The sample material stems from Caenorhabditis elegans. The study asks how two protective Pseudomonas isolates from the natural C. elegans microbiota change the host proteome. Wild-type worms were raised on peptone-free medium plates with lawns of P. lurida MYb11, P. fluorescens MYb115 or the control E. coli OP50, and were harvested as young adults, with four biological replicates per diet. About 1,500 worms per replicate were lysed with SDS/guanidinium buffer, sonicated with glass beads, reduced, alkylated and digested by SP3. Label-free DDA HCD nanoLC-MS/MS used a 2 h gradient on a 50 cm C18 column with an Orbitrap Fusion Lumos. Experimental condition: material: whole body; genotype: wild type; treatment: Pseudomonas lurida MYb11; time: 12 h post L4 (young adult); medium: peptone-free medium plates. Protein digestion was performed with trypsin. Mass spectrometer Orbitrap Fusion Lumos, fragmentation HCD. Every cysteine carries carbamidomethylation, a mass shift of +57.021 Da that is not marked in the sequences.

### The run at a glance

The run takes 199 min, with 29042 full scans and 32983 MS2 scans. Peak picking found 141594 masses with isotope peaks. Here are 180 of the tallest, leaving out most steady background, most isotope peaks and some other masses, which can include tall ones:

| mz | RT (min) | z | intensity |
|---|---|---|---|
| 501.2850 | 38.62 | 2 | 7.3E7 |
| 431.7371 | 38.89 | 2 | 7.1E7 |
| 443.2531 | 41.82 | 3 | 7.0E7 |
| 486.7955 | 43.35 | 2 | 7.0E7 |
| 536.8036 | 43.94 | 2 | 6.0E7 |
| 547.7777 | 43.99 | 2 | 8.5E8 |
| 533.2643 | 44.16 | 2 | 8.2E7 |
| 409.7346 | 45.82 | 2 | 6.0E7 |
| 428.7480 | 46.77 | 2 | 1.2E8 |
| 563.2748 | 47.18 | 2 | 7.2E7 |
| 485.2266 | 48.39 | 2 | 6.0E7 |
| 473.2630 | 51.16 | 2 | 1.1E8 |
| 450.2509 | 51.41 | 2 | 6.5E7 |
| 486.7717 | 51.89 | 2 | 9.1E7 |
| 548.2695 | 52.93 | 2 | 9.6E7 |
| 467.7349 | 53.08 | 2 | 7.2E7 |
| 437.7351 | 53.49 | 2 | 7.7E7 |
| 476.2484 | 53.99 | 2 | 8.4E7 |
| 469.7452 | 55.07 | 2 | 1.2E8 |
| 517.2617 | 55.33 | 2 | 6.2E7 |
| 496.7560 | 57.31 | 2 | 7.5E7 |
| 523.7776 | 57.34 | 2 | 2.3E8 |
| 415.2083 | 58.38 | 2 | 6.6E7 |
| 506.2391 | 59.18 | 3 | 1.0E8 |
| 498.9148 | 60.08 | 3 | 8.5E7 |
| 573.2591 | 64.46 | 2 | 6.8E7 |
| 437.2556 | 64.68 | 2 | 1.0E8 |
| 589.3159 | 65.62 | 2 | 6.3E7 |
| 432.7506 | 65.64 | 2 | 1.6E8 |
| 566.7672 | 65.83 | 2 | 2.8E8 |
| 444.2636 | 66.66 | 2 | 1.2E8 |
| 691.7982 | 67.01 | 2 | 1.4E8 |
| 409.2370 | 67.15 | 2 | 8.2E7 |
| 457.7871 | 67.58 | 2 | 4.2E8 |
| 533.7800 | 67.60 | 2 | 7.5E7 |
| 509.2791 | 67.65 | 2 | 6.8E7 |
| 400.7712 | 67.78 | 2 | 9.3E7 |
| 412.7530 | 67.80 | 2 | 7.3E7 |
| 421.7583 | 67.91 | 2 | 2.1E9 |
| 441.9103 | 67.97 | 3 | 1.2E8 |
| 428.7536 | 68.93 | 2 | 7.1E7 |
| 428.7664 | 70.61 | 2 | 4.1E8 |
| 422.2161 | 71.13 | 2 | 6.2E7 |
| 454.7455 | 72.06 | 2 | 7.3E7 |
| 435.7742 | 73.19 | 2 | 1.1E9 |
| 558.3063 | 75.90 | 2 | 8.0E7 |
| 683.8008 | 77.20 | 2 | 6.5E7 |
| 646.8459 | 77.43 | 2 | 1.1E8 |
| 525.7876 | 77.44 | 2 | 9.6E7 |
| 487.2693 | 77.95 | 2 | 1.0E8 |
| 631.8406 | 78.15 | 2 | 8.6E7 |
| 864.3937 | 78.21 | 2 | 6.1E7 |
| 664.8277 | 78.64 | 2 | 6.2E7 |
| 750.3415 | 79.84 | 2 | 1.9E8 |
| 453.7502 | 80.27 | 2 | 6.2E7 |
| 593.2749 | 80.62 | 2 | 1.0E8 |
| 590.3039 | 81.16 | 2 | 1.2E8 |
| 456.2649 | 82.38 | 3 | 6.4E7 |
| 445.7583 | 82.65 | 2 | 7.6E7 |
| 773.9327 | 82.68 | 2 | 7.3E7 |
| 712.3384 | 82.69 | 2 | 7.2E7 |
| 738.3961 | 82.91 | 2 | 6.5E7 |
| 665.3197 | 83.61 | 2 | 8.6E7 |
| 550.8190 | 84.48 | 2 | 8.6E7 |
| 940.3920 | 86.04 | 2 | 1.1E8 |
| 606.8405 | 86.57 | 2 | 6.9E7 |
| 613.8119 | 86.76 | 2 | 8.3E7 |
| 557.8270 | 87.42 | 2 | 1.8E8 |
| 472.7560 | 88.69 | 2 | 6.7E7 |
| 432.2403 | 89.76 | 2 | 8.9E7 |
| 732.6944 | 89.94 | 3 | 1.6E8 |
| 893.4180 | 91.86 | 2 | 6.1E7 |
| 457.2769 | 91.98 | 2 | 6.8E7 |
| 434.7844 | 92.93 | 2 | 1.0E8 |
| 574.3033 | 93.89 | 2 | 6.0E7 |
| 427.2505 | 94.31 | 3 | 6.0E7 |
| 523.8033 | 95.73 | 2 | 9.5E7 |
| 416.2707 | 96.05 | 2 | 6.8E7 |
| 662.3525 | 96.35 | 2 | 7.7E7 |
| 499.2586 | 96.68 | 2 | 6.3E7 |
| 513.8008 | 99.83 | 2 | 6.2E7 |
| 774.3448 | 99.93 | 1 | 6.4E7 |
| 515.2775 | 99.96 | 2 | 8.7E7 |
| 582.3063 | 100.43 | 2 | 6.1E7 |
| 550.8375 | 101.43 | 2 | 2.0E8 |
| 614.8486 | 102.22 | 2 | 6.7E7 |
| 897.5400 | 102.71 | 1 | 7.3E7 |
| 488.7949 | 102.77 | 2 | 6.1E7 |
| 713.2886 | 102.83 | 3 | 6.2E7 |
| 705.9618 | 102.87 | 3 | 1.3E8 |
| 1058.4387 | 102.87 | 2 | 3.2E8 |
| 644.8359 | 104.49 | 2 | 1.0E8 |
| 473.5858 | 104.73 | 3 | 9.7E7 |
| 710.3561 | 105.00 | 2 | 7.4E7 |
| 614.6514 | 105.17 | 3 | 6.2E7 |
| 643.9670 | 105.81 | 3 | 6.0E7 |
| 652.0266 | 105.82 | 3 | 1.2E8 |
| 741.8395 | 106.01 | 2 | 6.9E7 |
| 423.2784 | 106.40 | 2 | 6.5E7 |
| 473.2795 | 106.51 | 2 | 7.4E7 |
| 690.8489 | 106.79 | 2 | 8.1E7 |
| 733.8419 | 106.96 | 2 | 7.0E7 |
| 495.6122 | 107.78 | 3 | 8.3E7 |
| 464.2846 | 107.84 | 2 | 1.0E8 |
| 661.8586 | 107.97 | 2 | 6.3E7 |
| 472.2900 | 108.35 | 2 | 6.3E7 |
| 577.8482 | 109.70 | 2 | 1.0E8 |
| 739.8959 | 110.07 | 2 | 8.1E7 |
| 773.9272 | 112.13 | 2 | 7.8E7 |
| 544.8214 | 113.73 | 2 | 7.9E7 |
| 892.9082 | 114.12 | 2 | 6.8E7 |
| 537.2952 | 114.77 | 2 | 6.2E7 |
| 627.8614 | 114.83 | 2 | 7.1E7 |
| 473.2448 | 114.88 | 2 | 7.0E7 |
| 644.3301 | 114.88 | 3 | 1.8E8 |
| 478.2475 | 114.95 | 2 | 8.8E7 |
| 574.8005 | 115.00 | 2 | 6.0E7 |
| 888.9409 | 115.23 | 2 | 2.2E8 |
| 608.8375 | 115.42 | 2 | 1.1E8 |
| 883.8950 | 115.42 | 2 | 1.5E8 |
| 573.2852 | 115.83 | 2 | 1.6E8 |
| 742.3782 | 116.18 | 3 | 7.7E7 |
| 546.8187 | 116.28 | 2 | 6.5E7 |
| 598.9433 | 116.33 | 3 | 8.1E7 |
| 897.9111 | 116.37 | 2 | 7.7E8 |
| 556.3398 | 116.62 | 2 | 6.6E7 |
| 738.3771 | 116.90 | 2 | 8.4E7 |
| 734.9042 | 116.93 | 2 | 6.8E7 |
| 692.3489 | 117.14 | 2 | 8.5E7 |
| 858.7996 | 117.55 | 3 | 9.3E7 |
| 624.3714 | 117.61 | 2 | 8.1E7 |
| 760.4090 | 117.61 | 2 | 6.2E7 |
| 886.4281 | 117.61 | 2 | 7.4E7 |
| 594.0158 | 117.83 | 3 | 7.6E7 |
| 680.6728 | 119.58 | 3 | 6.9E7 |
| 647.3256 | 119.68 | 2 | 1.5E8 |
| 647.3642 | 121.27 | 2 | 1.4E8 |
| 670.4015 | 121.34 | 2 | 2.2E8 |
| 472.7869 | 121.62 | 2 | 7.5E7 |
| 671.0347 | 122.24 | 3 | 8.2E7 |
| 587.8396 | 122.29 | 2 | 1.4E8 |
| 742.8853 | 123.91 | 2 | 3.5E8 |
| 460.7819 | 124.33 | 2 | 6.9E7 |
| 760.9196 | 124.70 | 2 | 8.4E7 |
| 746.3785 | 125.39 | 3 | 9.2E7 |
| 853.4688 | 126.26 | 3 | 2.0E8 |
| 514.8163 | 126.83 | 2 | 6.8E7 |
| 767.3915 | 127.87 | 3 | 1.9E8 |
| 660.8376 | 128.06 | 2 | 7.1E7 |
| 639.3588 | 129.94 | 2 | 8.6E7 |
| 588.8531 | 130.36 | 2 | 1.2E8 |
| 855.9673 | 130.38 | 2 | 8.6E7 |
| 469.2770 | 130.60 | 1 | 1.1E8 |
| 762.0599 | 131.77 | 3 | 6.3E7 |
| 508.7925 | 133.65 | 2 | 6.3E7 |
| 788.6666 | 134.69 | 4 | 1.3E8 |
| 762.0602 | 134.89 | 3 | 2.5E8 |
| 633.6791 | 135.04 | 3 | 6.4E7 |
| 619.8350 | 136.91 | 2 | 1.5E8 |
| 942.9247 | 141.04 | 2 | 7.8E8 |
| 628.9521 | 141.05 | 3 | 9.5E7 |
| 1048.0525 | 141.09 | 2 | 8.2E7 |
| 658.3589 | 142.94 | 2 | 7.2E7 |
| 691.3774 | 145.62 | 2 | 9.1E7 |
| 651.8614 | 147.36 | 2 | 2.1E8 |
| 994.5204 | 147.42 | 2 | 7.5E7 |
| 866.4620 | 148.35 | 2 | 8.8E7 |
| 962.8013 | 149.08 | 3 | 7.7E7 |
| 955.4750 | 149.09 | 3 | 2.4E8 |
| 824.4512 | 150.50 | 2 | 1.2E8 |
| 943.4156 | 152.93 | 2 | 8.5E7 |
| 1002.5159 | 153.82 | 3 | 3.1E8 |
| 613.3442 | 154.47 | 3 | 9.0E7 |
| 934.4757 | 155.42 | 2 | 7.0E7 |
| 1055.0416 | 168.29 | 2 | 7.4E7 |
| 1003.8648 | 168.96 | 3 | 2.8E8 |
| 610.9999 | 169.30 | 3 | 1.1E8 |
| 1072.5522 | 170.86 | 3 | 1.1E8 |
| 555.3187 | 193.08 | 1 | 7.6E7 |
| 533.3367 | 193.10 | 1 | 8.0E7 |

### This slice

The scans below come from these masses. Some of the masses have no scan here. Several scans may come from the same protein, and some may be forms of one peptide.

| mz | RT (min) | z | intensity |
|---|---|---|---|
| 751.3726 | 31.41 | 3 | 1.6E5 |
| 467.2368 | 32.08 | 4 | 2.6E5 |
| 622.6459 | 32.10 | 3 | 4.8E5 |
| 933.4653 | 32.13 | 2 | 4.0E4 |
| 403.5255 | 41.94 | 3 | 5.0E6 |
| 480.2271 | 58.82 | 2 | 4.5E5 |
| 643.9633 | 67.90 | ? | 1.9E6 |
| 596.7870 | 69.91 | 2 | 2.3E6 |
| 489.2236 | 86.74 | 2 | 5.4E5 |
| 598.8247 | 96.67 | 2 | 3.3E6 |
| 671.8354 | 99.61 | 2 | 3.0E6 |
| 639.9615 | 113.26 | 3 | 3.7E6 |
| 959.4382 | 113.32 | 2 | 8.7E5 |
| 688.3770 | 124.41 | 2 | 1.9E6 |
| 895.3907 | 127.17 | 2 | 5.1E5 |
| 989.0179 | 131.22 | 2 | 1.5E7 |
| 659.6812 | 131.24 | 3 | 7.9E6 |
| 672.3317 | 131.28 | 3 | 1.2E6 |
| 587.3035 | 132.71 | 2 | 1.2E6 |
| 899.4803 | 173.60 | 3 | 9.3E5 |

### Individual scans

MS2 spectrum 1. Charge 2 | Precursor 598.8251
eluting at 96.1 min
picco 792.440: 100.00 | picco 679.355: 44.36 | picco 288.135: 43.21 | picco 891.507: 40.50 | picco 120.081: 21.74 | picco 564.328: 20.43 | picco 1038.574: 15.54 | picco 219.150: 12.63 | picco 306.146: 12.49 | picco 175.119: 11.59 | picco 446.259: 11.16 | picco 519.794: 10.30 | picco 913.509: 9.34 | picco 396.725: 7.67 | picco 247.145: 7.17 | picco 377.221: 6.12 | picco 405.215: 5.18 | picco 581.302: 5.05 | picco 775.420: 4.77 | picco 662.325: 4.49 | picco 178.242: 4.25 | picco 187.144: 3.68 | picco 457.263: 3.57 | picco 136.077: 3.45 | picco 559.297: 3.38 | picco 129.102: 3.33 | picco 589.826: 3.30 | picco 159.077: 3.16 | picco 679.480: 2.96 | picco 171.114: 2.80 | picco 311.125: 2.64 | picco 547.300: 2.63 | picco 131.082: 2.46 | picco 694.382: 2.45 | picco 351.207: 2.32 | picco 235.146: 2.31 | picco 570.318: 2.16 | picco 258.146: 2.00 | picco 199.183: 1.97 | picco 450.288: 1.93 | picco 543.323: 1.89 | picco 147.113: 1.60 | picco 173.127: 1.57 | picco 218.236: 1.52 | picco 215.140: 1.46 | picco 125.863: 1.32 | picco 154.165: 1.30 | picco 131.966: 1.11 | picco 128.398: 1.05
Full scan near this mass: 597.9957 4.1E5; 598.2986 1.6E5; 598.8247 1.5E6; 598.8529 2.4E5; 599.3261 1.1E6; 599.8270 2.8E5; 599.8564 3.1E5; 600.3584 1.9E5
Candidate peptides: {"GTFVLDNFKR": "99%"}
From: Probable elongation factor 1-gamma (eef-1G, P54412)
Fragment assignments:
* 120.081 = Imm-F
* 131.082 = a(2)+
* 159.077 = b(2)+
* 175.119 = y(1)+
* 219.150 = int(FV-CO)
* 247.145 = int(FV)
* 288.135 = b(3)-H2O+
* 306.146 = b(3)+
* 377.221 = a(4)+
* 396.725 = y(6)++
* 405.215 = b(4)+
* 446.259 = y(7)++
* 450.288 = y(3)+
* 519.794 = y(8)++
* 547.300 = y(4)-NH3+
* 564.328 = y(4)+
* 570.318 = y(9)++
* 589.826 = p-H2O++
* 662.325 = y(5)-NH3+
* 679.355 = y(5)+
* 775.420 = y(6)-NH3+
* 792.440 = y(6)+
* 891.507 = y(7)+
* 1038.574 = y(8)+

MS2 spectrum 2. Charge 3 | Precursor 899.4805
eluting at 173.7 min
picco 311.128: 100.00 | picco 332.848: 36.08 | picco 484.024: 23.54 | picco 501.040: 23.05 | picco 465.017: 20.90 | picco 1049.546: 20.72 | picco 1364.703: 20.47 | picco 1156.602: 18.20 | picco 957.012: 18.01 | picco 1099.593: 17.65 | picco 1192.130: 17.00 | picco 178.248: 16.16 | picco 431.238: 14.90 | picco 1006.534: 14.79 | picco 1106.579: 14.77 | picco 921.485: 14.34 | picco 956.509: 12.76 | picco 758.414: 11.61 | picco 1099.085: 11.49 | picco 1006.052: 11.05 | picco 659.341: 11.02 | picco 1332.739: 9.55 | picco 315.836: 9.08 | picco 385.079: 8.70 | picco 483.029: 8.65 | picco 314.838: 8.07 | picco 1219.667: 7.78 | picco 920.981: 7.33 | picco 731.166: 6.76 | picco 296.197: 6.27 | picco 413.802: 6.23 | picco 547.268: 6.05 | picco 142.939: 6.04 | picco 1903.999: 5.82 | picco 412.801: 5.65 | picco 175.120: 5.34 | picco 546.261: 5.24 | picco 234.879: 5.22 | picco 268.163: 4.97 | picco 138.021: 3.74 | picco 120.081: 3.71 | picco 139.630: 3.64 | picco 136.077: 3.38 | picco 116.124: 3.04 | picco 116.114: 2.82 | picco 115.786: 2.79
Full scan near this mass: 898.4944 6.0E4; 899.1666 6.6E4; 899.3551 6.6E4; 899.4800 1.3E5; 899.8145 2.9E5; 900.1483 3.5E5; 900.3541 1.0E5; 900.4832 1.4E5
Candidate peptides: {"LSLADVSVALDLLPAFQYVLDANAR with a sodium ion in place of a proton (+21.982 Da) (unlocalised)": "90%"}
From: Probable elongation factor 1-gamma (eef-1G, P54412)
Fragment assignments:
* 120.081 = Imm-F
* 136.077 = Imm-Y
* 175.120 = y(1)+
* 296.197 = b(3)-H2O+
* 431.238 = y(4)+
* 546.261 = y(5)+
* 659.341 = y(6)+
* 758.414 = y(7)+
* 920.981 = y(16)++
* 921.485 = y(8)+
* 956.509 = y(17)++
* 957.012 = y(17)++ isotope
* 1006.052 = y(18)++
* 1049.546 = y(9)+
* 1099.085 = y(20)++
* 1099.593 = y(20)++ isotope
* 1106.579 = b(11)+
* 1156.602 = y(21)++
* 1192.130 = y(22)++
* 1219.667 = b(12)+
* 1332.739 = b(13)+
* 1364.703 = y(12)+

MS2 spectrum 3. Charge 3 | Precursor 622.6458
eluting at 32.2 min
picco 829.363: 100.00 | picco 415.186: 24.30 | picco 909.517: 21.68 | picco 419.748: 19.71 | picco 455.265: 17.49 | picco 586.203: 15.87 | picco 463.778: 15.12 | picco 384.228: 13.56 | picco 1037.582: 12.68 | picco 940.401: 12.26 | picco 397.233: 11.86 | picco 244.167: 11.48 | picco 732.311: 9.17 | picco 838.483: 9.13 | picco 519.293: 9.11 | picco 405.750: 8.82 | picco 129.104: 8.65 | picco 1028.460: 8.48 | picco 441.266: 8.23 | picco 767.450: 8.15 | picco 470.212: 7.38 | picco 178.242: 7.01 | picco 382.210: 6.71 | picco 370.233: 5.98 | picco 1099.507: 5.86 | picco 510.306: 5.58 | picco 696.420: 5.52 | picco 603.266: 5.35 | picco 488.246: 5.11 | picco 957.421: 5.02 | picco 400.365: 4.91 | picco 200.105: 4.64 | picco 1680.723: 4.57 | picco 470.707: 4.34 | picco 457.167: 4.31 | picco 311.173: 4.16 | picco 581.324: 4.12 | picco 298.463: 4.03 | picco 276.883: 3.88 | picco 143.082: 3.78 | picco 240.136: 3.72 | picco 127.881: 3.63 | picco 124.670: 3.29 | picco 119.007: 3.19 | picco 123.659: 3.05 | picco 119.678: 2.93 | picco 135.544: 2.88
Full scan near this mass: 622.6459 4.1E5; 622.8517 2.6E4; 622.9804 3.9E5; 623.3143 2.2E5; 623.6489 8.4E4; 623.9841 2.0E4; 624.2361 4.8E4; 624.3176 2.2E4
Candidate peptides: {"KEAKPAAAAAQPEDDEPK": "90%"}
From: Probable elongation factor 1-gamma (eef-1G, P54412)
Fragment assignments:
* 129.104 = y(1)-H2O+
* 143.082 = int(AA)
* 200.105 = int(AQ)
* 240.136 = b(2)-H2O+
* 244.167 = y(2)+
* 311.173 = b(3)-H2O+
* 382.210 = int(PAAAA)
* 384.228 = b(8)++
* 415.186 = y(7)++
* 419.748 = b(9)++
* 455.265 = b(10)++
* 470.212 = y(8)-H2O++
* 470.707 = y(8)-NH3++
* 519.293 = b(11)++
* 586.203 = int(PEDDE)
* 603.266 = y(5)+
* 732.311 = y(6)+
* 767.450 = b(8)+
* 829.363 = y(7)+
* 838.483 = b(9)+
* 909.517 = b(10)+
* 940.401 = y(8)-NH3+
* 957.421 = y(8)+
* 1028.460 = y(9)+
* 1037.582 = b(11)+
* 1099.507 = y(10)+

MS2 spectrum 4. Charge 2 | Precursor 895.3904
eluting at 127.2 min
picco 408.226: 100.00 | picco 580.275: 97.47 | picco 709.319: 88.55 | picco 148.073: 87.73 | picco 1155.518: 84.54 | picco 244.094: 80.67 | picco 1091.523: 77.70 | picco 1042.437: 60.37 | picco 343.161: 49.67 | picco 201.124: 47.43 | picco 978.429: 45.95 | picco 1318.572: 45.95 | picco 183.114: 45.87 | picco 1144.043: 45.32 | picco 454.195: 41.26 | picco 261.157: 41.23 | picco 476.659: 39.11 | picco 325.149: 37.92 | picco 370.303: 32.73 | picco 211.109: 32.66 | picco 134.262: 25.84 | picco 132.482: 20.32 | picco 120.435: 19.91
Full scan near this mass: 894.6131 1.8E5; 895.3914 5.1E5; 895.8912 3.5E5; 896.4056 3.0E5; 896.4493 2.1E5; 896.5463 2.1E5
Candidate peptides: {"EVNEYLM[Oxidation]WEGDFGGK": "99%"}
From: Probable elongation factor 1-gamma (eef-1G, P54412)
Fragment assignments:
* 201.124 = a(2)+
* 211.109 = b(2)-H2O+
* 244.094 = int(NE)
* 261.157 = y(3)+
* 325.149 = b(3)-H2O+
* 343.161 = b(3)+
* 408.226 = y(4)+
* 454.195 = b(4)-H2O+
* 580.275 = y(6)+
* 709.319 = y(7)+
* 978.429 = y(9)-CH4SO+
* 1042.437 = y(9)+
* 1091.523 = y(10)-CH4SO+
* 1155.518 = y(10)+
* 1318.572 = y(11)+

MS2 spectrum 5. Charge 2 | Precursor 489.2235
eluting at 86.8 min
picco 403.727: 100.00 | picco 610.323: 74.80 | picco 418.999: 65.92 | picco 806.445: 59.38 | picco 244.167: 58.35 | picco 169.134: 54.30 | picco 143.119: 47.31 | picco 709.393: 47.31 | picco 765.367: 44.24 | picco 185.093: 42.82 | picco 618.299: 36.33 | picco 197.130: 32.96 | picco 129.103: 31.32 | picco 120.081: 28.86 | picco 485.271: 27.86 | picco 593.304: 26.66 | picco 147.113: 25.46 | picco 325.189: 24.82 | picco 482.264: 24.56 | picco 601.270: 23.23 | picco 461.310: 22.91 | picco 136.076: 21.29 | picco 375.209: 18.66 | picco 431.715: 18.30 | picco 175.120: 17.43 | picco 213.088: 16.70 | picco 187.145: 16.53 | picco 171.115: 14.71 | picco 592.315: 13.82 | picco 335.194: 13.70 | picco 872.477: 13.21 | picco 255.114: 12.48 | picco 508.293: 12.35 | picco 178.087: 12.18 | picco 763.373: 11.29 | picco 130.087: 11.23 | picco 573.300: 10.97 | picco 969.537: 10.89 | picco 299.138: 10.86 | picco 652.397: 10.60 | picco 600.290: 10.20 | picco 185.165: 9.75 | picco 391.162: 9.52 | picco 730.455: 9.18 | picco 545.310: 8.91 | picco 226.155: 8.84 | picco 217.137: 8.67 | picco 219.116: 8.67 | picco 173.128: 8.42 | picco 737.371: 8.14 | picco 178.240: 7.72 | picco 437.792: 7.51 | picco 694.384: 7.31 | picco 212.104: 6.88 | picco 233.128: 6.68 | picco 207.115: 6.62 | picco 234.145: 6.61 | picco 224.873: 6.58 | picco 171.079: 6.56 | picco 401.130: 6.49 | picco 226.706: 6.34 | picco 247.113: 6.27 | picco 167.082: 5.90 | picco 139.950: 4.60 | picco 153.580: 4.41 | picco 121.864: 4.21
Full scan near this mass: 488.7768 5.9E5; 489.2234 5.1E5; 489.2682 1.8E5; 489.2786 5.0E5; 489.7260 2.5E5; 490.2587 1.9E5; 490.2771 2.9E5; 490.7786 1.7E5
Candidate peptides: {"DPFQDMPK": "99%"}
From: Probable elongation factor 1-gamma (eef-1G, P54412)
Fragment assignments:
* 120.081 = Imm-F
* 129.103 = y(1)-H2O+
* 130.087 = y(1)-NH3+
* 147.113 = y(1)+
* 185.093 = a(2)+
* 213.088 = b(2)+
* 226.155 = y(2)-H2O+
* 244.167 = y(2)+
* 375.209 = y(3)+
* 391.162 = int(FQD)
* 431.715 = y(7)++
* 600.290 = y(5)-H2O+
* 601.270 = y(5)-NH3+
* 618.299 = y(5)+
* 765.367 = y(6)+

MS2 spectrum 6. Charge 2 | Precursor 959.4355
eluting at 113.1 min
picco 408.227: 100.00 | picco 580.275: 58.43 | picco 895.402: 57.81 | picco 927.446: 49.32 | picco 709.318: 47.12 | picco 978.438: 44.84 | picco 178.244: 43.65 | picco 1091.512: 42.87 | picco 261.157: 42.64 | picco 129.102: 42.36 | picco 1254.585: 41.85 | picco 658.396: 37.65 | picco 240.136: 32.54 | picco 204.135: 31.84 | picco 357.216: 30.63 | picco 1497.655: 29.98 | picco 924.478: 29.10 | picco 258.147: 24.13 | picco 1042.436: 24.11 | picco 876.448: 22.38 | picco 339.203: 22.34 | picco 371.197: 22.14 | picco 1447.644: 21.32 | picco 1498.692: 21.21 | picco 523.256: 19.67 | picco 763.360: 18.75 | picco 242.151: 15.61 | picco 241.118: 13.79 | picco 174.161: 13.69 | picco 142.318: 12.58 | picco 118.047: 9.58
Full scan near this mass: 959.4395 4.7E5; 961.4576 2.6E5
Relative to scan 4, this peptide measures about 128.09 Da heavier. Shared peaks include scan 4's y(3)+, y(4)+, y(6)+, y(7)+ and y(9)+.
Candidate peptides: {"KEVNEYLM[Oxidation]WEGDFGGK": "99%"}
From: Probable elongation factor 1-gamma (eef-1G, P54412)
Fragment assignments:
* 129.102 = y(1)-H2O+
* 204.135 = y(2)+
* 240.136 = b(2)-H2O+
* 241.118 = b(2)-NH3+
* 258.147 = b(2)+
* 261.157 = y(3)+
* 339.203 = b(3)-H2O+
* 357.216 = b(3)+
* 408.227 = y(4)+
* 523.256 = y(5)+
* 580.275 = y(6)+
* 709.318 = y(7)+
* 763.360 = b(6)+
* 876.448 = b(7)+
* 895.402 = y(8)+
* 927.446 = p-CH4SO++
* 978.438 = y(9)-CH4SO+
* 1042.436 = y(9)+
* 1254.585 = y(11)-CH4SO+
* 1447.644 = y(12)+

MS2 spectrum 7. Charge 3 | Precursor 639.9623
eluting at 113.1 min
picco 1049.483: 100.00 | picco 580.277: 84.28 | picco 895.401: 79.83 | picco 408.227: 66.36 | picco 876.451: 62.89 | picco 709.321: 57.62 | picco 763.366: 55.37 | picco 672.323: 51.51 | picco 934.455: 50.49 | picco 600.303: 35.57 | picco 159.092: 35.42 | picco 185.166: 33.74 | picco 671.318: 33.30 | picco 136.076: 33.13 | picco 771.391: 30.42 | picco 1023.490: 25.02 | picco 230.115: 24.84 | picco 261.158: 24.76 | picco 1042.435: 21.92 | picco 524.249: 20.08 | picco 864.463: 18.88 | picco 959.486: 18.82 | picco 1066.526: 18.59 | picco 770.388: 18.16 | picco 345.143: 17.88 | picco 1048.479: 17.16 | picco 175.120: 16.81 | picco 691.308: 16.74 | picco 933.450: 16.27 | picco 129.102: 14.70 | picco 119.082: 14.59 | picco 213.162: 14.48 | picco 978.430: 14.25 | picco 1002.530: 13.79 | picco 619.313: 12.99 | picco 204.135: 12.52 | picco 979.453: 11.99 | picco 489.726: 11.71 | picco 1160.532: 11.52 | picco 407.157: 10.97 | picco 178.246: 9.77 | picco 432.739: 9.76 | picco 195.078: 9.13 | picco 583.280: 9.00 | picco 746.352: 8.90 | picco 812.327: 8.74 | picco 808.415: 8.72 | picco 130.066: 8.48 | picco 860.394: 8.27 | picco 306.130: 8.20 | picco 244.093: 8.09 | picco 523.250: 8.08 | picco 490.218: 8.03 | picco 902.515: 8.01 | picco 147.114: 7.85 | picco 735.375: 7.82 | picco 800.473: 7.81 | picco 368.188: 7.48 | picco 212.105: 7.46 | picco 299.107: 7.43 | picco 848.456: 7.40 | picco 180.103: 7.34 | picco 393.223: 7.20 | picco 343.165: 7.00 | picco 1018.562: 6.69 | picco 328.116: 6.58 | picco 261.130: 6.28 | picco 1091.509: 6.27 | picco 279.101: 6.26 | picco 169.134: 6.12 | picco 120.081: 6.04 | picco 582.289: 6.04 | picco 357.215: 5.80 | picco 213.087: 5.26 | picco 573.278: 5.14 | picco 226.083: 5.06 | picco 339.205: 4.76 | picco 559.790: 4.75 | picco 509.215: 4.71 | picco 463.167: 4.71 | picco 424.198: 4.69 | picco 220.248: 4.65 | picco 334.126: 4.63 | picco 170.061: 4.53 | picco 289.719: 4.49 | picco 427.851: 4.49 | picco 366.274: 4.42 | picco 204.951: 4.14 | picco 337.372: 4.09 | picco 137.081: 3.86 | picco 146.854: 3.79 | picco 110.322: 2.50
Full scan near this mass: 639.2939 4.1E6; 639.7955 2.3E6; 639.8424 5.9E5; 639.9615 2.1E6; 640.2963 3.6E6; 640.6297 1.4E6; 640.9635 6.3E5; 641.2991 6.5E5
Same neutral mass as scan 6, at another charge and at about the same time. Recurring here: that scan's y(2)+, y(3)+, y(4)+, y(5)+, y(6)+, y(7)+, y(8)+ and y(9)+.
Candidate peptides: {"KEVNEYLM[Oxidation]WEGDFGGK": "99%"}
From: Probable elongation factor 1-gamma (eef-1G, P54412)
Fragment assignments:
* 120.081 = Imm-F
* 129.102 = y(1)-H2O+
* 136.076 = Imm-Y
* 137.081 = Imm-Y isotope
* 147.114 = y(1)+
* 159.092 = Imm-W
* 204.135 = y(2)+
* 226.083 = int(NE-H2O)
* 244.093 = int(NE)
* 261.130 = int(LM[Oxidation])
* 261.158 = y(3)+
* 306.130 = int(M[Oxidation]W-CO)
* 334.126 = int(M[Oxidation]W)
* 339.205 = b(3)-H2O+
* 343.165 = int(EVN)
* 357.215 = b(3)+
* 407.157 = int(NEY)
* 408.227 = y(4)+
* 463.167 = int(M[Oxidation]WE)
* 523.250 = y(5)+
* 580.277 = y(6)+
* 582.289 = b(5)-H2O+
* 583.280 = b(5)-NH3+
* 600.303 = b(5)+
* 691.308 = y(7)-H2O+
* 709.321 = y(7)+
* 735.375 = a(6)+
* 763.366 = b(6)+
* 848.456 = a(7)+
* 876.451 = b(7)+
* 895.401 = y(8)+
* 959.486 = b(8)-CH4SO+
* 1023.490 = b(8)+
* 1042.435 = y(9)+

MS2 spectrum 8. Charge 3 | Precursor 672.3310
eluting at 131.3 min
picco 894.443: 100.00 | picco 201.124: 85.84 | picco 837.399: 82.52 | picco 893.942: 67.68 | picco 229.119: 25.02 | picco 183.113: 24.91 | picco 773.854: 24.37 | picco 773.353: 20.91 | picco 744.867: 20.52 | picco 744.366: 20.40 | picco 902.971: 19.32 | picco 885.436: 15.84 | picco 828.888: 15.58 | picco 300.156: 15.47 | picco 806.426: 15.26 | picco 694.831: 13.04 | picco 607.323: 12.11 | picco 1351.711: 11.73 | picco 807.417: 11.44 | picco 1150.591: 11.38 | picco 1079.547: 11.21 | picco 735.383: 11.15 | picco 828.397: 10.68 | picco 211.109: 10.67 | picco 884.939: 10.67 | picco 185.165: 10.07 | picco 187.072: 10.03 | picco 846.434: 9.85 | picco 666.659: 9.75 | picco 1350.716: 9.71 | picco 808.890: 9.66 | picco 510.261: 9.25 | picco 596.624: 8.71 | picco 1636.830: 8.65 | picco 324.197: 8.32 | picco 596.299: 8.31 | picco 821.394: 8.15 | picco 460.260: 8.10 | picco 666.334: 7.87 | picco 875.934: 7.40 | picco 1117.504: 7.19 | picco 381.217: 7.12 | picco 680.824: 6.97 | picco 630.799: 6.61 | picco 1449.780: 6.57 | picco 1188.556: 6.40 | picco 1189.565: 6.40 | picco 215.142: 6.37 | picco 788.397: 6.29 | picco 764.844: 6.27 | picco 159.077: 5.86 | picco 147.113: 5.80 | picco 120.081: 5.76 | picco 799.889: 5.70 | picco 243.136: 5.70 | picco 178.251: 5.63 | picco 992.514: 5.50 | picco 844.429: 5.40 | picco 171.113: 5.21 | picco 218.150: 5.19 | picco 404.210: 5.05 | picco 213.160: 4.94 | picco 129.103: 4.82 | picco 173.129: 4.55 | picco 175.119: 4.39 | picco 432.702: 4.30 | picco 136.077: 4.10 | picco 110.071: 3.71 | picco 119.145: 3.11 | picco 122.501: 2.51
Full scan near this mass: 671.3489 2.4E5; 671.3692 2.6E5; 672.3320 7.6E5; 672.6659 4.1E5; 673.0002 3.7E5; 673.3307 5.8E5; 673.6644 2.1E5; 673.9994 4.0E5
Candidate peptides: {"EVLGEVSLASSVAQFNQAK + a calcium ion in place of two protons (+37.947 Da) (site open)": "90%"}
From: Probable elongation factor 1-gamma (eef-1G, P54412)
Fragment assignments:
* 120.081 = Imm-F
* 129.103 = y(1)-H2O+
* 147.113 = y(1)+
* 159.077 = int(AS)
* 171.113 = int(LG)
* 185.165 = int(VL-CO)
* 201.124 = a(2)+
* 211.109 = b(2)-H2O+
* 213.160 = int(VL)
* 218.150 = y(2)+
* 229.119 = b(2)+
* 324.197 = b(3)-H2O+
* 381.217 = b(4)-H2O+
* 460.260 = y(4)+
* 596.299 = y(17)+++
* 607.323 = y(5)+
* 666.334 = p-H2O+++
* 666.659 = p-NH3+++
* 735.383 = y(6)+
* 799.889 = y(15)-H2O++
* 806.426 = y(7)+
* 808.890 = y(15)++
* 828.397 = y(16)-H2O++
* 828.888 = y(16)-NH3++
* 837.399 = y(16)++
* 884.939 = y(17)-H2O++
* 885.436 = y(17)-NH3++
* 893.942 = y(17)++
* 894.443 = y(17)++ isotope
* 992.514 = y(9)+
* 1079.547 = y(10)+
* 1150.591 = y(11)+
* 1350.716 = y(13)+
* 1351.711 = y(13)+ isotope
* 1449.780 = y(14)+

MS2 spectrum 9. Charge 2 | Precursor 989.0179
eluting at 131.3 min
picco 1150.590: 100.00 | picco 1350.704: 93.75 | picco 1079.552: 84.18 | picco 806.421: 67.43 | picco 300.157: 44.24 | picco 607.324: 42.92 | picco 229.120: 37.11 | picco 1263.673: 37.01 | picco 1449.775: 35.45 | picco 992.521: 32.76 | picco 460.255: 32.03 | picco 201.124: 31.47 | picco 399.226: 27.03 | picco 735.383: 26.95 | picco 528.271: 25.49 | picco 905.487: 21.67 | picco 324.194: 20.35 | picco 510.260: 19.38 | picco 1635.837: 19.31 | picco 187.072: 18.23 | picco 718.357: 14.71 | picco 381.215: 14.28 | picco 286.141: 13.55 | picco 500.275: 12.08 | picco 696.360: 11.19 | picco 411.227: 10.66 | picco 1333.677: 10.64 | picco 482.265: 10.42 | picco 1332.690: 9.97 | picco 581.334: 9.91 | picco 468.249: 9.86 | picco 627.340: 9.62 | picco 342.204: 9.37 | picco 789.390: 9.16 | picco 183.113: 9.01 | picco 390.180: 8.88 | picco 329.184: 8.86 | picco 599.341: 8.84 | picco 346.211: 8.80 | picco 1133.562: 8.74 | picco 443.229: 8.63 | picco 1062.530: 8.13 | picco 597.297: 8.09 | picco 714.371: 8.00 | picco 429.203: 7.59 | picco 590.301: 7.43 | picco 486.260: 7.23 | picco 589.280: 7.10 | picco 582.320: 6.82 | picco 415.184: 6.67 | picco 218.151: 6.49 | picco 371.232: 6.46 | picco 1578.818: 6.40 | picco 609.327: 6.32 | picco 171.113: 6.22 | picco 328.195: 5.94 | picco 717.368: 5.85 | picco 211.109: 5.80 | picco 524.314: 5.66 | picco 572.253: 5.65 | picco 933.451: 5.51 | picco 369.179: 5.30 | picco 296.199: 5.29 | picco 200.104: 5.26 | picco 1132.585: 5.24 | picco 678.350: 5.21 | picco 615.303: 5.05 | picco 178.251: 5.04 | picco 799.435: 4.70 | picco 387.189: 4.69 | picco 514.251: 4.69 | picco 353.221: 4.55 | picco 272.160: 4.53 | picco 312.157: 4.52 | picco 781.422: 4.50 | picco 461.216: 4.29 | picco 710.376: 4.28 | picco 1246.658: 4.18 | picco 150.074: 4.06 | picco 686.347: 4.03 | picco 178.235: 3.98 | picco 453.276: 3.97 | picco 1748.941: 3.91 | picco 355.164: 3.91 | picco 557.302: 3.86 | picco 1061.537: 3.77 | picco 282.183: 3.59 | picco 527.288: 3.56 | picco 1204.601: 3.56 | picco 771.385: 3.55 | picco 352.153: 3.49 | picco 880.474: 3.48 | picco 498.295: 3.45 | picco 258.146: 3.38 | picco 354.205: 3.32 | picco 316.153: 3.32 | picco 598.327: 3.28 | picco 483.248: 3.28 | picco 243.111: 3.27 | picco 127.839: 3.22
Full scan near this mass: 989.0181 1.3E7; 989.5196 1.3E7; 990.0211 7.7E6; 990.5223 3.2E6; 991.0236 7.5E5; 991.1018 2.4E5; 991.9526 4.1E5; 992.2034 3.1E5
Against scan 8, this peptide measures about 37.95 Da lighter. Shared peaks include scan 8's y(5)+, y(6)+, y(7)+, y(9)+, y(10)+, y(11)+, y(13)+ and y(14)+.
Candidate peptides: {"EVLGEVSLASSVAQFNQAK": "99%"}
From: Probable elongation factor 1-gamma (eef-1G, P54412)
Fragment assignments:
* 171.113 = int(LG)
* 187.072 = int(GE)
* 200.104 = int(AQ)
* 201.124 = a(2)+
* 211.109 = b(2)-H2O+
* 218.151 = y(2)+
* 229.120 = b(2)+
* 243.111 = int(NQ)
* 258.146 = int(SVA)
* 272.160 = int(SLA)
* 286.141 = int(GEV)
* 300.157 = int(LGE)
* 316.153 = int(EVS)
* 324.194 = b(3)-H2O+
* 329.184 = y(3)-NH3+
* 342.204 = b(3)+
* 346.211 = y(3)+
* 371.232 = a(4)+
* 381.215 = b(4)-H2O+
* 390.180 = int(QFN)
* 399.226 = b(4)+
* 443.229 = y(4)-NH3+
* 460.255 = y(4)+
* 461.216 = int(AQFN)
* 500.275 = a(5)+
* 510.260 = b(5)-H2O+
* 528.271 = b(5)+
* 590.301 = y(5)-NH3+
* 599.341 = a(6)+
* 607.324 = y(5)+
* 609.327 = b(6)-H2O+
* 627.340 = b(6)+
* 696.360 = b(7)-H2O+
* 714.371 = b(7)+
* 718.357 = y(6)-NH3+
* 735.383 = y(6)+
* 789.390 = y(7)-NH3+
* 806.421 = y(7)+
* 880.474 = b(9)-H2O+
* 905.487 = y(8)+
* 992.521 = y(9)+
* 1061.537 = y(10)-H2O+
* 1062.530 = y(10)-NH3+
* 1079.552 = y(10)+
* 1132.585 = y(11)-H2O+
* 1133.562 = y(11)-NH3+
* 1150.590 = y(11)+
* 1246.658 = y(12)-NH3+
* 1263.673 = y(12)+
* 1332.690 = y(13)-H2O+
* 1333.677 = y(13)-NH3+
* 1350.704 = y(13)+
* 1449.775 = y(14)+
* 1578.818 = y(15)+
* 1635.837 = y(16)+
* 1748.941 = y(17)+

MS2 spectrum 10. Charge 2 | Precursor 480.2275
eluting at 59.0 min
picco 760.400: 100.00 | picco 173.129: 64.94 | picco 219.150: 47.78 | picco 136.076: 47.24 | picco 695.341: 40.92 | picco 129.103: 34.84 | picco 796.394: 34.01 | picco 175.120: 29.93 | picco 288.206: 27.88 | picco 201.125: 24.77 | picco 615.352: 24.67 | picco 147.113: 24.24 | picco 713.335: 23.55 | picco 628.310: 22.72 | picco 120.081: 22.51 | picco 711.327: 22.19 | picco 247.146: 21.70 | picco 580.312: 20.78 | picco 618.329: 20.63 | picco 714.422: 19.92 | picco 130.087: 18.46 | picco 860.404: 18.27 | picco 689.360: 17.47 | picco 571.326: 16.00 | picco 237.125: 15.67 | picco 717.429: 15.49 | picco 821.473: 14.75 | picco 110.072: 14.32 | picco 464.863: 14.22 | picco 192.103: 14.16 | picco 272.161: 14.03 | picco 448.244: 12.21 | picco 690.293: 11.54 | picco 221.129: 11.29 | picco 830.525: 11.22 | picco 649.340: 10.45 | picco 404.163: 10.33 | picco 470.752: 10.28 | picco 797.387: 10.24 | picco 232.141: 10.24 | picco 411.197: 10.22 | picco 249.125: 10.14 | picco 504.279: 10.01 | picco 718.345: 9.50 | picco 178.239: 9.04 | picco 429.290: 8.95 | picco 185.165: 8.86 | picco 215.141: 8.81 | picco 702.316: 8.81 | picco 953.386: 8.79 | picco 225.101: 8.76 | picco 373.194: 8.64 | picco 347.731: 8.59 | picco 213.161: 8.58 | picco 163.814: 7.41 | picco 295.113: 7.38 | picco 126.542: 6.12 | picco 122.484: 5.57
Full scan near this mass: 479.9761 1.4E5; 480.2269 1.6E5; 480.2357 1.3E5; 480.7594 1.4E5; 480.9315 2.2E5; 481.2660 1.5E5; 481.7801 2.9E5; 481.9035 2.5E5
Candidate peptides: {"YTDYEIR": "98%"}
From: Sorting nexin-3 (snx-3, Q9XW41)
Fragment assignments:
* 136.076 = Imm-Y
* 175.120 = y(1)+
* 237.125 = a(2)+
* 288.206 = y(2)+
* 580.312 = y(4)+
* 695.341 = y(5)+
* 796.394 = y(6)+
Likely also present: SIAANLESR/2 at m/z 480.76, with b(2)+ 201.125, b(3)+ 272.161, y(4)+ 504.279, y(5)+ 618.329, y(6)+ 689.360, y(7)+ 760.400

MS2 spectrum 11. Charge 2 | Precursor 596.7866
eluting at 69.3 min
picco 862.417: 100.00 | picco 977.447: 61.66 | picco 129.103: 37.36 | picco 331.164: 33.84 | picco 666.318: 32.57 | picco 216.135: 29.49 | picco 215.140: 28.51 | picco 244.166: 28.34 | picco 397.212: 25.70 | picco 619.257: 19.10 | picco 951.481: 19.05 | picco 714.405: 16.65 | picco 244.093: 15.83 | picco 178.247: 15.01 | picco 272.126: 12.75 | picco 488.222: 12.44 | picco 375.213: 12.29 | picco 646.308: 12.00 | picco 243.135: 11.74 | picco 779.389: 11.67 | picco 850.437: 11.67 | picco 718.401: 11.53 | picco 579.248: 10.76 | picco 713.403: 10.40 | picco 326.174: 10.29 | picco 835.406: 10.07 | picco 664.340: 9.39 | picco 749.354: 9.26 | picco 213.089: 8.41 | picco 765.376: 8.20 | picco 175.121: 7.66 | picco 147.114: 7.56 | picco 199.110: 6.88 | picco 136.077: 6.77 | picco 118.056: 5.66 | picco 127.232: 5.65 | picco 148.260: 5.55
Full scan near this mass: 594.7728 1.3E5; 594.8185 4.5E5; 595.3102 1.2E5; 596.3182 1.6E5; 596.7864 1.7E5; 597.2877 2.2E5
Compared with scan 5, this peptide measures about 215.13 Da heavier. The peaks in common include scan 5's y(1)+, y(2)+ and y(3)+.
Candidate peptides: {"SKDPFQDMPK": "99%"}
From: Probable elongation factor 1-gamma (eef-1G, P54412)
Fragment assignments:
* 129.103 = y(1)-H2O+
* 147.114 = y(1)+
* 199.110 = b(2)-NH3+
* 213.089 = int(DP)
* 216.135 = b(2)+
* 244.093 = int(QD)
* 244.166 = y(2)+
* 331.164 = b(3)+
* 375.213 = y(3)+
* 619.257 = int(PFQDM)
* 862.417 = y(7)+
* 977.447 = y(8)+

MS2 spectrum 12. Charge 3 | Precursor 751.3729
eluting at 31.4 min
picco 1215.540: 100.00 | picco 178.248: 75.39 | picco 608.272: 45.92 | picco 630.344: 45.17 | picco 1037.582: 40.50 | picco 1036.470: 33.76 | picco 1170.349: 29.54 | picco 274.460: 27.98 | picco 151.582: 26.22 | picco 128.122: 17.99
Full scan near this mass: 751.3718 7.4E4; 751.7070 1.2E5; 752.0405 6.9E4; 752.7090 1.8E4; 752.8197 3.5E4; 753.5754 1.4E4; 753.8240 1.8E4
Relative to scan 3, this peptide measures about 386.18 Da heavier. Shared peaks include scan 3's b(11)+. Shifted by that mass, divided by the ion's charge: that scan's y(2)+ to 630.344 (y(5)+ here), y(7)+ to 1215.540 (y(10)+ here), y(7)++ to 608.272 (y(10)++ here).
Candidate peptides: {"KEAKPAAAAAQPEDDEPKEEK": "60%"}
From: Probable elongation factor 1-gamma (eef-1G, P54412), if the peptide is right
Fragment assignments:
* 608.272 = y(10)++
* 630.344 = y(5)+
* 1037.582 = b(11)+
* 1215.540 = y(10)+

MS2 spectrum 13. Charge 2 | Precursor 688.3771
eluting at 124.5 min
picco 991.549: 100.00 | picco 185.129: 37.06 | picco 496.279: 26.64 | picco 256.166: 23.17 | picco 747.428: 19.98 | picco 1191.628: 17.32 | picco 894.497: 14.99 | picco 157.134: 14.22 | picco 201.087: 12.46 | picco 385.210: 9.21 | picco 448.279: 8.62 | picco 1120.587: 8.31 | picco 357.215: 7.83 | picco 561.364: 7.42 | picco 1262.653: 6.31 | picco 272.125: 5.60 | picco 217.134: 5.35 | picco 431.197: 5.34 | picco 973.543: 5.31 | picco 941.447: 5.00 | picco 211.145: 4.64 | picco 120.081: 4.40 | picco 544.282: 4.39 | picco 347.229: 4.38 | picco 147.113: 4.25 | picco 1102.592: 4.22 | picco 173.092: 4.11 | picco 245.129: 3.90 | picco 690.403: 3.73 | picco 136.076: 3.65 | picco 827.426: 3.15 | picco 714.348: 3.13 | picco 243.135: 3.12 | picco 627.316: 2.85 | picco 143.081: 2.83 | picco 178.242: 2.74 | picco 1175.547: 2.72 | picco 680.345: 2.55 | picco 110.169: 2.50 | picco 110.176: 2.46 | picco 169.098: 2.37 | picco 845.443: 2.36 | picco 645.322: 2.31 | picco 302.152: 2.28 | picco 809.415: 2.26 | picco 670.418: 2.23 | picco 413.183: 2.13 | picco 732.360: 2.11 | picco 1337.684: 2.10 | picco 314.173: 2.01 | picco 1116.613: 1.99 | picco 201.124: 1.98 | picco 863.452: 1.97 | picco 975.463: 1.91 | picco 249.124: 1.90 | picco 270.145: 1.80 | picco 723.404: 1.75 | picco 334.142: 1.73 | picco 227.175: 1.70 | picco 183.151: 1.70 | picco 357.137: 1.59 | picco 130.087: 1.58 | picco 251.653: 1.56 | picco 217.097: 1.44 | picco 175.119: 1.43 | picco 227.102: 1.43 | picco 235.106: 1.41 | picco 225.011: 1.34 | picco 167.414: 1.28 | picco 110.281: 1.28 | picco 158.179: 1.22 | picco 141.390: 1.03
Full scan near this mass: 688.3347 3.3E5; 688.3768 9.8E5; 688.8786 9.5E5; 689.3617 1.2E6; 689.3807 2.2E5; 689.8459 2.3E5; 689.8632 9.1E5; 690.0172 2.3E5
Candidate peptides: {"LAAEPFGELTSLK": "99%"}
From: Probable NADH dehydrogenase [ubiquinone] flavoprotein 2, mitochondrial (nduv-2, Q20719)
Fragment assignments:
* 120.081 = Imm-F
* 130.087 = y(1)-NH3+
* 143.081 = int(AA)
* 147.113 = y(1)+
* 157.134 = a(2)+
* 173.092 = int(AE-CO)
* 185.129 = b(2)+
* 201.087 = int(AE)
* 201.124 = int(SL)
* 217.134 = int(PF-CO)
* 227.102 = int(EP)
* 243.135 = int(EL)
* 245.129 = int(PF)
* 256.166 = b(3)+
* 272.125 = int(AAE)
* 302.152 = int(PFG)
* 334.142 = int(FGE)
* 347.229 = y(3)+
* 357.215 = a(4)+
* 385.210 = b(4)+
* 431.197 = int(EPFG)
* 448.279 = y(4)+
* 496.279 = y(9)++
* 544.282 = int(PFGEL)
* 561.364 = y(5)+
* 645.322 = int(PFGELT)
* 690.403 = y(6)+
* 747.428 = y(7)+
* 894.497 = y(8)+
* 973.543 = y(9)-H2O+
* 991.549 = y(9)+
* 1102.592 = y(10)-H2O+
* 1120.587 = y(10)+
* 1191.628 = y(11)+

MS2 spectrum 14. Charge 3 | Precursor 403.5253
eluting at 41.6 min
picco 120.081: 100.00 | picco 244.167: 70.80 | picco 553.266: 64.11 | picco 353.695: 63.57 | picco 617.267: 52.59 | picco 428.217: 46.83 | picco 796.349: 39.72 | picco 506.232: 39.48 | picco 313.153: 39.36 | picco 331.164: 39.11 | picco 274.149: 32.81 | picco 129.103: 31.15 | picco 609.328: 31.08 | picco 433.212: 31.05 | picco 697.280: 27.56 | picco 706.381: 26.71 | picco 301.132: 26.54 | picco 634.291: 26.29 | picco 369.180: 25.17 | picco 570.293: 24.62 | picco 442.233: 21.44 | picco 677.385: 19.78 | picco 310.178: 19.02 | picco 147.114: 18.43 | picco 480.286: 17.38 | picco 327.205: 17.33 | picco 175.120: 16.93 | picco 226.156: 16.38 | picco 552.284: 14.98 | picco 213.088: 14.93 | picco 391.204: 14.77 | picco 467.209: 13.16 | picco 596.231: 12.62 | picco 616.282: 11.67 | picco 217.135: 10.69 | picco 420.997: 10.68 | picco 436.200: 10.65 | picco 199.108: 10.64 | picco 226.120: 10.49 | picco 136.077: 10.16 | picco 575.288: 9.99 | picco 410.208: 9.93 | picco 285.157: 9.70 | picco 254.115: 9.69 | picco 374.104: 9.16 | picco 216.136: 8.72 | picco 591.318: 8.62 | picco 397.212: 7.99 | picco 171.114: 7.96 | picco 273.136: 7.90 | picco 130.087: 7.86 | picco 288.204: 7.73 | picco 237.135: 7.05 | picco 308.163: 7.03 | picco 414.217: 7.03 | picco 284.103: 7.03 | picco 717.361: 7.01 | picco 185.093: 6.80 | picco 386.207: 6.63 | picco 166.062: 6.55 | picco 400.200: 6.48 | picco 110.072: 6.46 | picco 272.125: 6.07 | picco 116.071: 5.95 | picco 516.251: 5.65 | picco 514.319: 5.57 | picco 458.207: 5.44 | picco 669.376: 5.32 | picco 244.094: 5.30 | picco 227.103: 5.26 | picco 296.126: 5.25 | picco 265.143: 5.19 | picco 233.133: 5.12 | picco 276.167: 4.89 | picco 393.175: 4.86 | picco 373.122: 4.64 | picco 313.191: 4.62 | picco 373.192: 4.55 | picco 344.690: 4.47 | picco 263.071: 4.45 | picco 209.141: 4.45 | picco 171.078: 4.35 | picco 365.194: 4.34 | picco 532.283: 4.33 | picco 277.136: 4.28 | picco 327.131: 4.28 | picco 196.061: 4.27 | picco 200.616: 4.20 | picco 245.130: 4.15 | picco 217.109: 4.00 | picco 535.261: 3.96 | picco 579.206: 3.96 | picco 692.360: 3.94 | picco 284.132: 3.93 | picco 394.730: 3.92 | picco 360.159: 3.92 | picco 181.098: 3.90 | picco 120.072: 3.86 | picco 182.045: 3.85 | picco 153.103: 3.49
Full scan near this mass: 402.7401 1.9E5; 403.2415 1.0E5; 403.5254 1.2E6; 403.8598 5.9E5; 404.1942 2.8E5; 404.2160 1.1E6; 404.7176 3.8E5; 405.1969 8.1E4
Relative to scan 11, this peptide measures about 16.00 Da heavier. The peaks in common include scan 11's b(2)+, b(3)+, y(1)+ and y(2)+. Shifted by that mass: that scan's y(3)+ to 391.204.
Candidate peptides: {"SKDPFQDM[Oxidation]PK": "99%"}
From: Probable elongation factor 1-gamma (eef-1G, P54412)
Fragment assignments:
* 120.081 = Imm-F
* 129.103 = y(1)-H2O+
* 130.087 = y(1)-NH3+
* 147.114 = y(1)+
* 199.108 = b(2)-NH3+
* 216.136 = b(2)+
* 226.156 = y(2)-H2O+
* 244.167 = y(2)+
* 313.153 = b(3)-H2O+
* 327.205 = y(3)-CH4SO+
* 331.164 = b(3)+
* 360.159 = int(DPF)
* 373.192 = y(3)-H2O+
* 391.204 = y(3)+
* 410.208 = b(4)-H2O+
* 428.217 = b(4)+
* 442.233 = y(4)-CH4SO+
* 506.232 = y(4)+
* 570.293 = y(5)-CH4SO+
* 575.288 = b(5)+
* 616.282 = y(5)-H2O+
* 617.267 = y(5)-NH3+
* 634.291 = y(5)+
* 717.361 = y(6)-CH4SO+

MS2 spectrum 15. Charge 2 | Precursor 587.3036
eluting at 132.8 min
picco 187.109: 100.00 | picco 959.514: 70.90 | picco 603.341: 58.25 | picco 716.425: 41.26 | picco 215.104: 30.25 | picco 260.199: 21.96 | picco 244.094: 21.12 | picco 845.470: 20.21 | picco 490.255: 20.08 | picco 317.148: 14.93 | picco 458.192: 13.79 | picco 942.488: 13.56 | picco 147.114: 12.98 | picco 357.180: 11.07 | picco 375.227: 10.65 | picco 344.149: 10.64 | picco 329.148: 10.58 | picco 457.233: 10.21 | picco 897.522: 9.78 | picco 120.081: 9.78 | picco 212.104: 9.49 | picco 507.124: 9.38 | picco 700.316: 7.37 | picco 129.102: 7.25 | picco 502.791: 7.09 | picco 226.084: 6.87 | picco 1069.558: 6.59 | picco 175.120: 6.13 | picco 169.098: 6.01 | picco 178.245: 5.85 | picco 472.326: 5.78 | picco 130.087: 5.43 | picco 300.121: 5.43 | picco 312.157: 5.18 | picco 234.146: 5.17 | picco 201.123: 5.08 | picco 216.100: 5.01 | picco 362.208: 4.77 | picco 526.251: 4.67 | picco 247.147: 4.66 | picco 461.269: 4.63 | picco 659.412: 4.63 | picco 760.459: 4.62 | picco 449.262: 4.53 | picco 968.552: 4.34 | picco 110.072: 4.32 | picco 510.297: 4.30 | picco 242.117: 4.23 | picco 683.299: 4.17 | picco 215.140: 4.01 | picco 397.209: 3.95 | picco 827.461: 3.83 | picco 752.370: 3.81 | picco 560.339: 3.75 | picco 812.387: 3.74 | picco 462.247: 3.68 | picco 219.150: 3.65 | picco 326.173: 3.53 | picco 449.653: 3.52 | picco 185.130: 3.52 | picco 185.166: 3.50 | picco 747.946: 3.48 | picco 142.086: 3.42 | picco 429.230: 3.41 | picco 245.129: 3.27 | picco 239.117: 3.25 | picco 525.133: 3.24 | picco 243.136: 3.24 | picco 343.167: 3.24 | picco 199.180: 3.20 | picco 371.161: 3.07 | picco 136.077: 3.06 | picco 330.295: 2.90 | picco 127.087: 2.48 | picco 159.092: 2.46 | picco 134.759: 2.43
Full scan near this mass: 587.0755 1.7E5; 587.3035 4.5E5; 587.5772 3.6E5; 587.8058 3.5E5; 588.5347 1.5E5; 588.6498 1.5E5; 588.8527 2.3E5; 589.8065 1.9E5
Candidate peptides: {"DVNEILDDLK": "99%"}
From: Probable NADH dehydrogenase [ubiquinone] flavoprotein 2, mitochondrial (nduv-2, Q20719)
Fragment assignments:
* 129.102 = y(1)-H2O+
* 130.087 = y(1)-NH3+
* 147.114 = y(1)+
* 187.109 = a(2)+
* 215.104 = b(2)+
* 215.140 = int(EI-CO)
* 216.100 = int(NE-CO)
* 226.084 = int(NE-H2O)
* 243.136 = int(EI)
* 244.094 = int(NE)
* 260.199 = y(2)+
* 329.148 = b(3)+
* 343.167 = int(VNE)
* 344.149 = int(LDD)
* 357.180 = int(NEI)
* 375.227 = y(3)+
* 457.233 = int(ILDD)
* 458.192 = b(4)+
* 490.255 = y(4)+
* 603.341 = y(5)+
* 716.425 = y(6)+
* 827.461 = y(7)-H2O+
* 845.470 = y(7)+
* 942.488 = y(8)-NH3+
* 959.514 = y(8)+

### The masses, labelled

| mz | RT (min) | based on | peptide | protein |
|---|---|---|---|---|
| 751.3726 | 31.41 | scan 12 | KEAKPAAAAAQPEDDEPKEEK (uncertain) | eef-1G, if the peptide is right |
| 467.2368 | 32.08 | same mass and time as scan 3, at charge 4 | KEAKPAAAAAQPEDDEPK | eef-1G |
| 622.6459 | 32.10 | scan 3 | KEAKPAAAAAQPEDDEPK | eef-1G |
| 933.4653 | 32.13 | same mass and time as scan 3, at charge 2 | KEAKPAAAAAQPEDDEPK | eef-1G |
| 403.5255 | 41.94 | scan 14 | SKDPFQDM[Oxidation]PK | eef-1G |
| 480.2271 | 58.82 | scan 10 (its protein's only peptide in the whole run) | YTDYEIR | snx-3 (rests on one peptide) |
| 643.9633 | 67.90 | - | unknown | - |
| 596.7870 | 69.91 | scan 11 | SKDPFQDMPK | eef-1G |
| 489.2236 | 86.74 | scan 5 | DPFQDMPK | eef-1G |
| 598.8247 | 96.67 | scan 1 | GTFVLDNFKR | eef-1G |
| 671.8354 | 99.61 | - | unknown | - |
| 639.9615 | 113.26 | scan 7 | KEVNEYLM[Oxidation]WEGDFGGK | eef-1G |
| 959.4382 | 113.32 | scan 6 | KEVNEYLM[Oxidation]WEGDFGGK | eef-1G |
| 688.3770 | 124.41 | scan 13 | LAAEPFGELTSLK | nduv-2 |
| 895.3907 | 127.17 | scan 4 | EVNEYLM[Oxidation]WEGDFGGK | eef-1G |
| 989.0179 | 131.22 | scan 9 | EVLGEVSLASSVAQFNQAK | eef-1G |
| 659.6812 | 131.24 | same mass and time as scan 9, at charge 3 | EVLGEVSLASSVAQFNQAK | eef-1G |
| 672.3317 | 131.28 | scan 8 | EVLGEVSLASSVAQFNQAK with a calcium ion in place of two protons (+37.947 Da); the site is not settled | eef-1G |
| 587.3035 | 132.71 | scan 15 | DVNEILDDLK | nduv-2 |
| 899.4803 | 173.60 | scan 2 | LSLADVSVALDLLPAFQYVLDANAR + a sodium ion in place of a proton (+21.982 Da) (site open) | eef-1G |

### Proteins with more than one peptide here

- Scans 1, 2, 3, 4, 5, 6, 7, 8, 9, 11 and 14: 8 peptides of Probable elongation factor 1-gamma (eef-1G, P54412). These scans cover residues 135-159, 180-198, 218-235, 239-258 and 374-389 of its 398 residues. Scan 12 may belong here too.
- Scans 13 and 15: 2 peptides of Probable NADH dehydrogenase [ubiquinone] flavoprotein 2, mitochondrial (nduv-2, Q20719). These scans cover residues 189-198 and 212-224 of its 239 residues.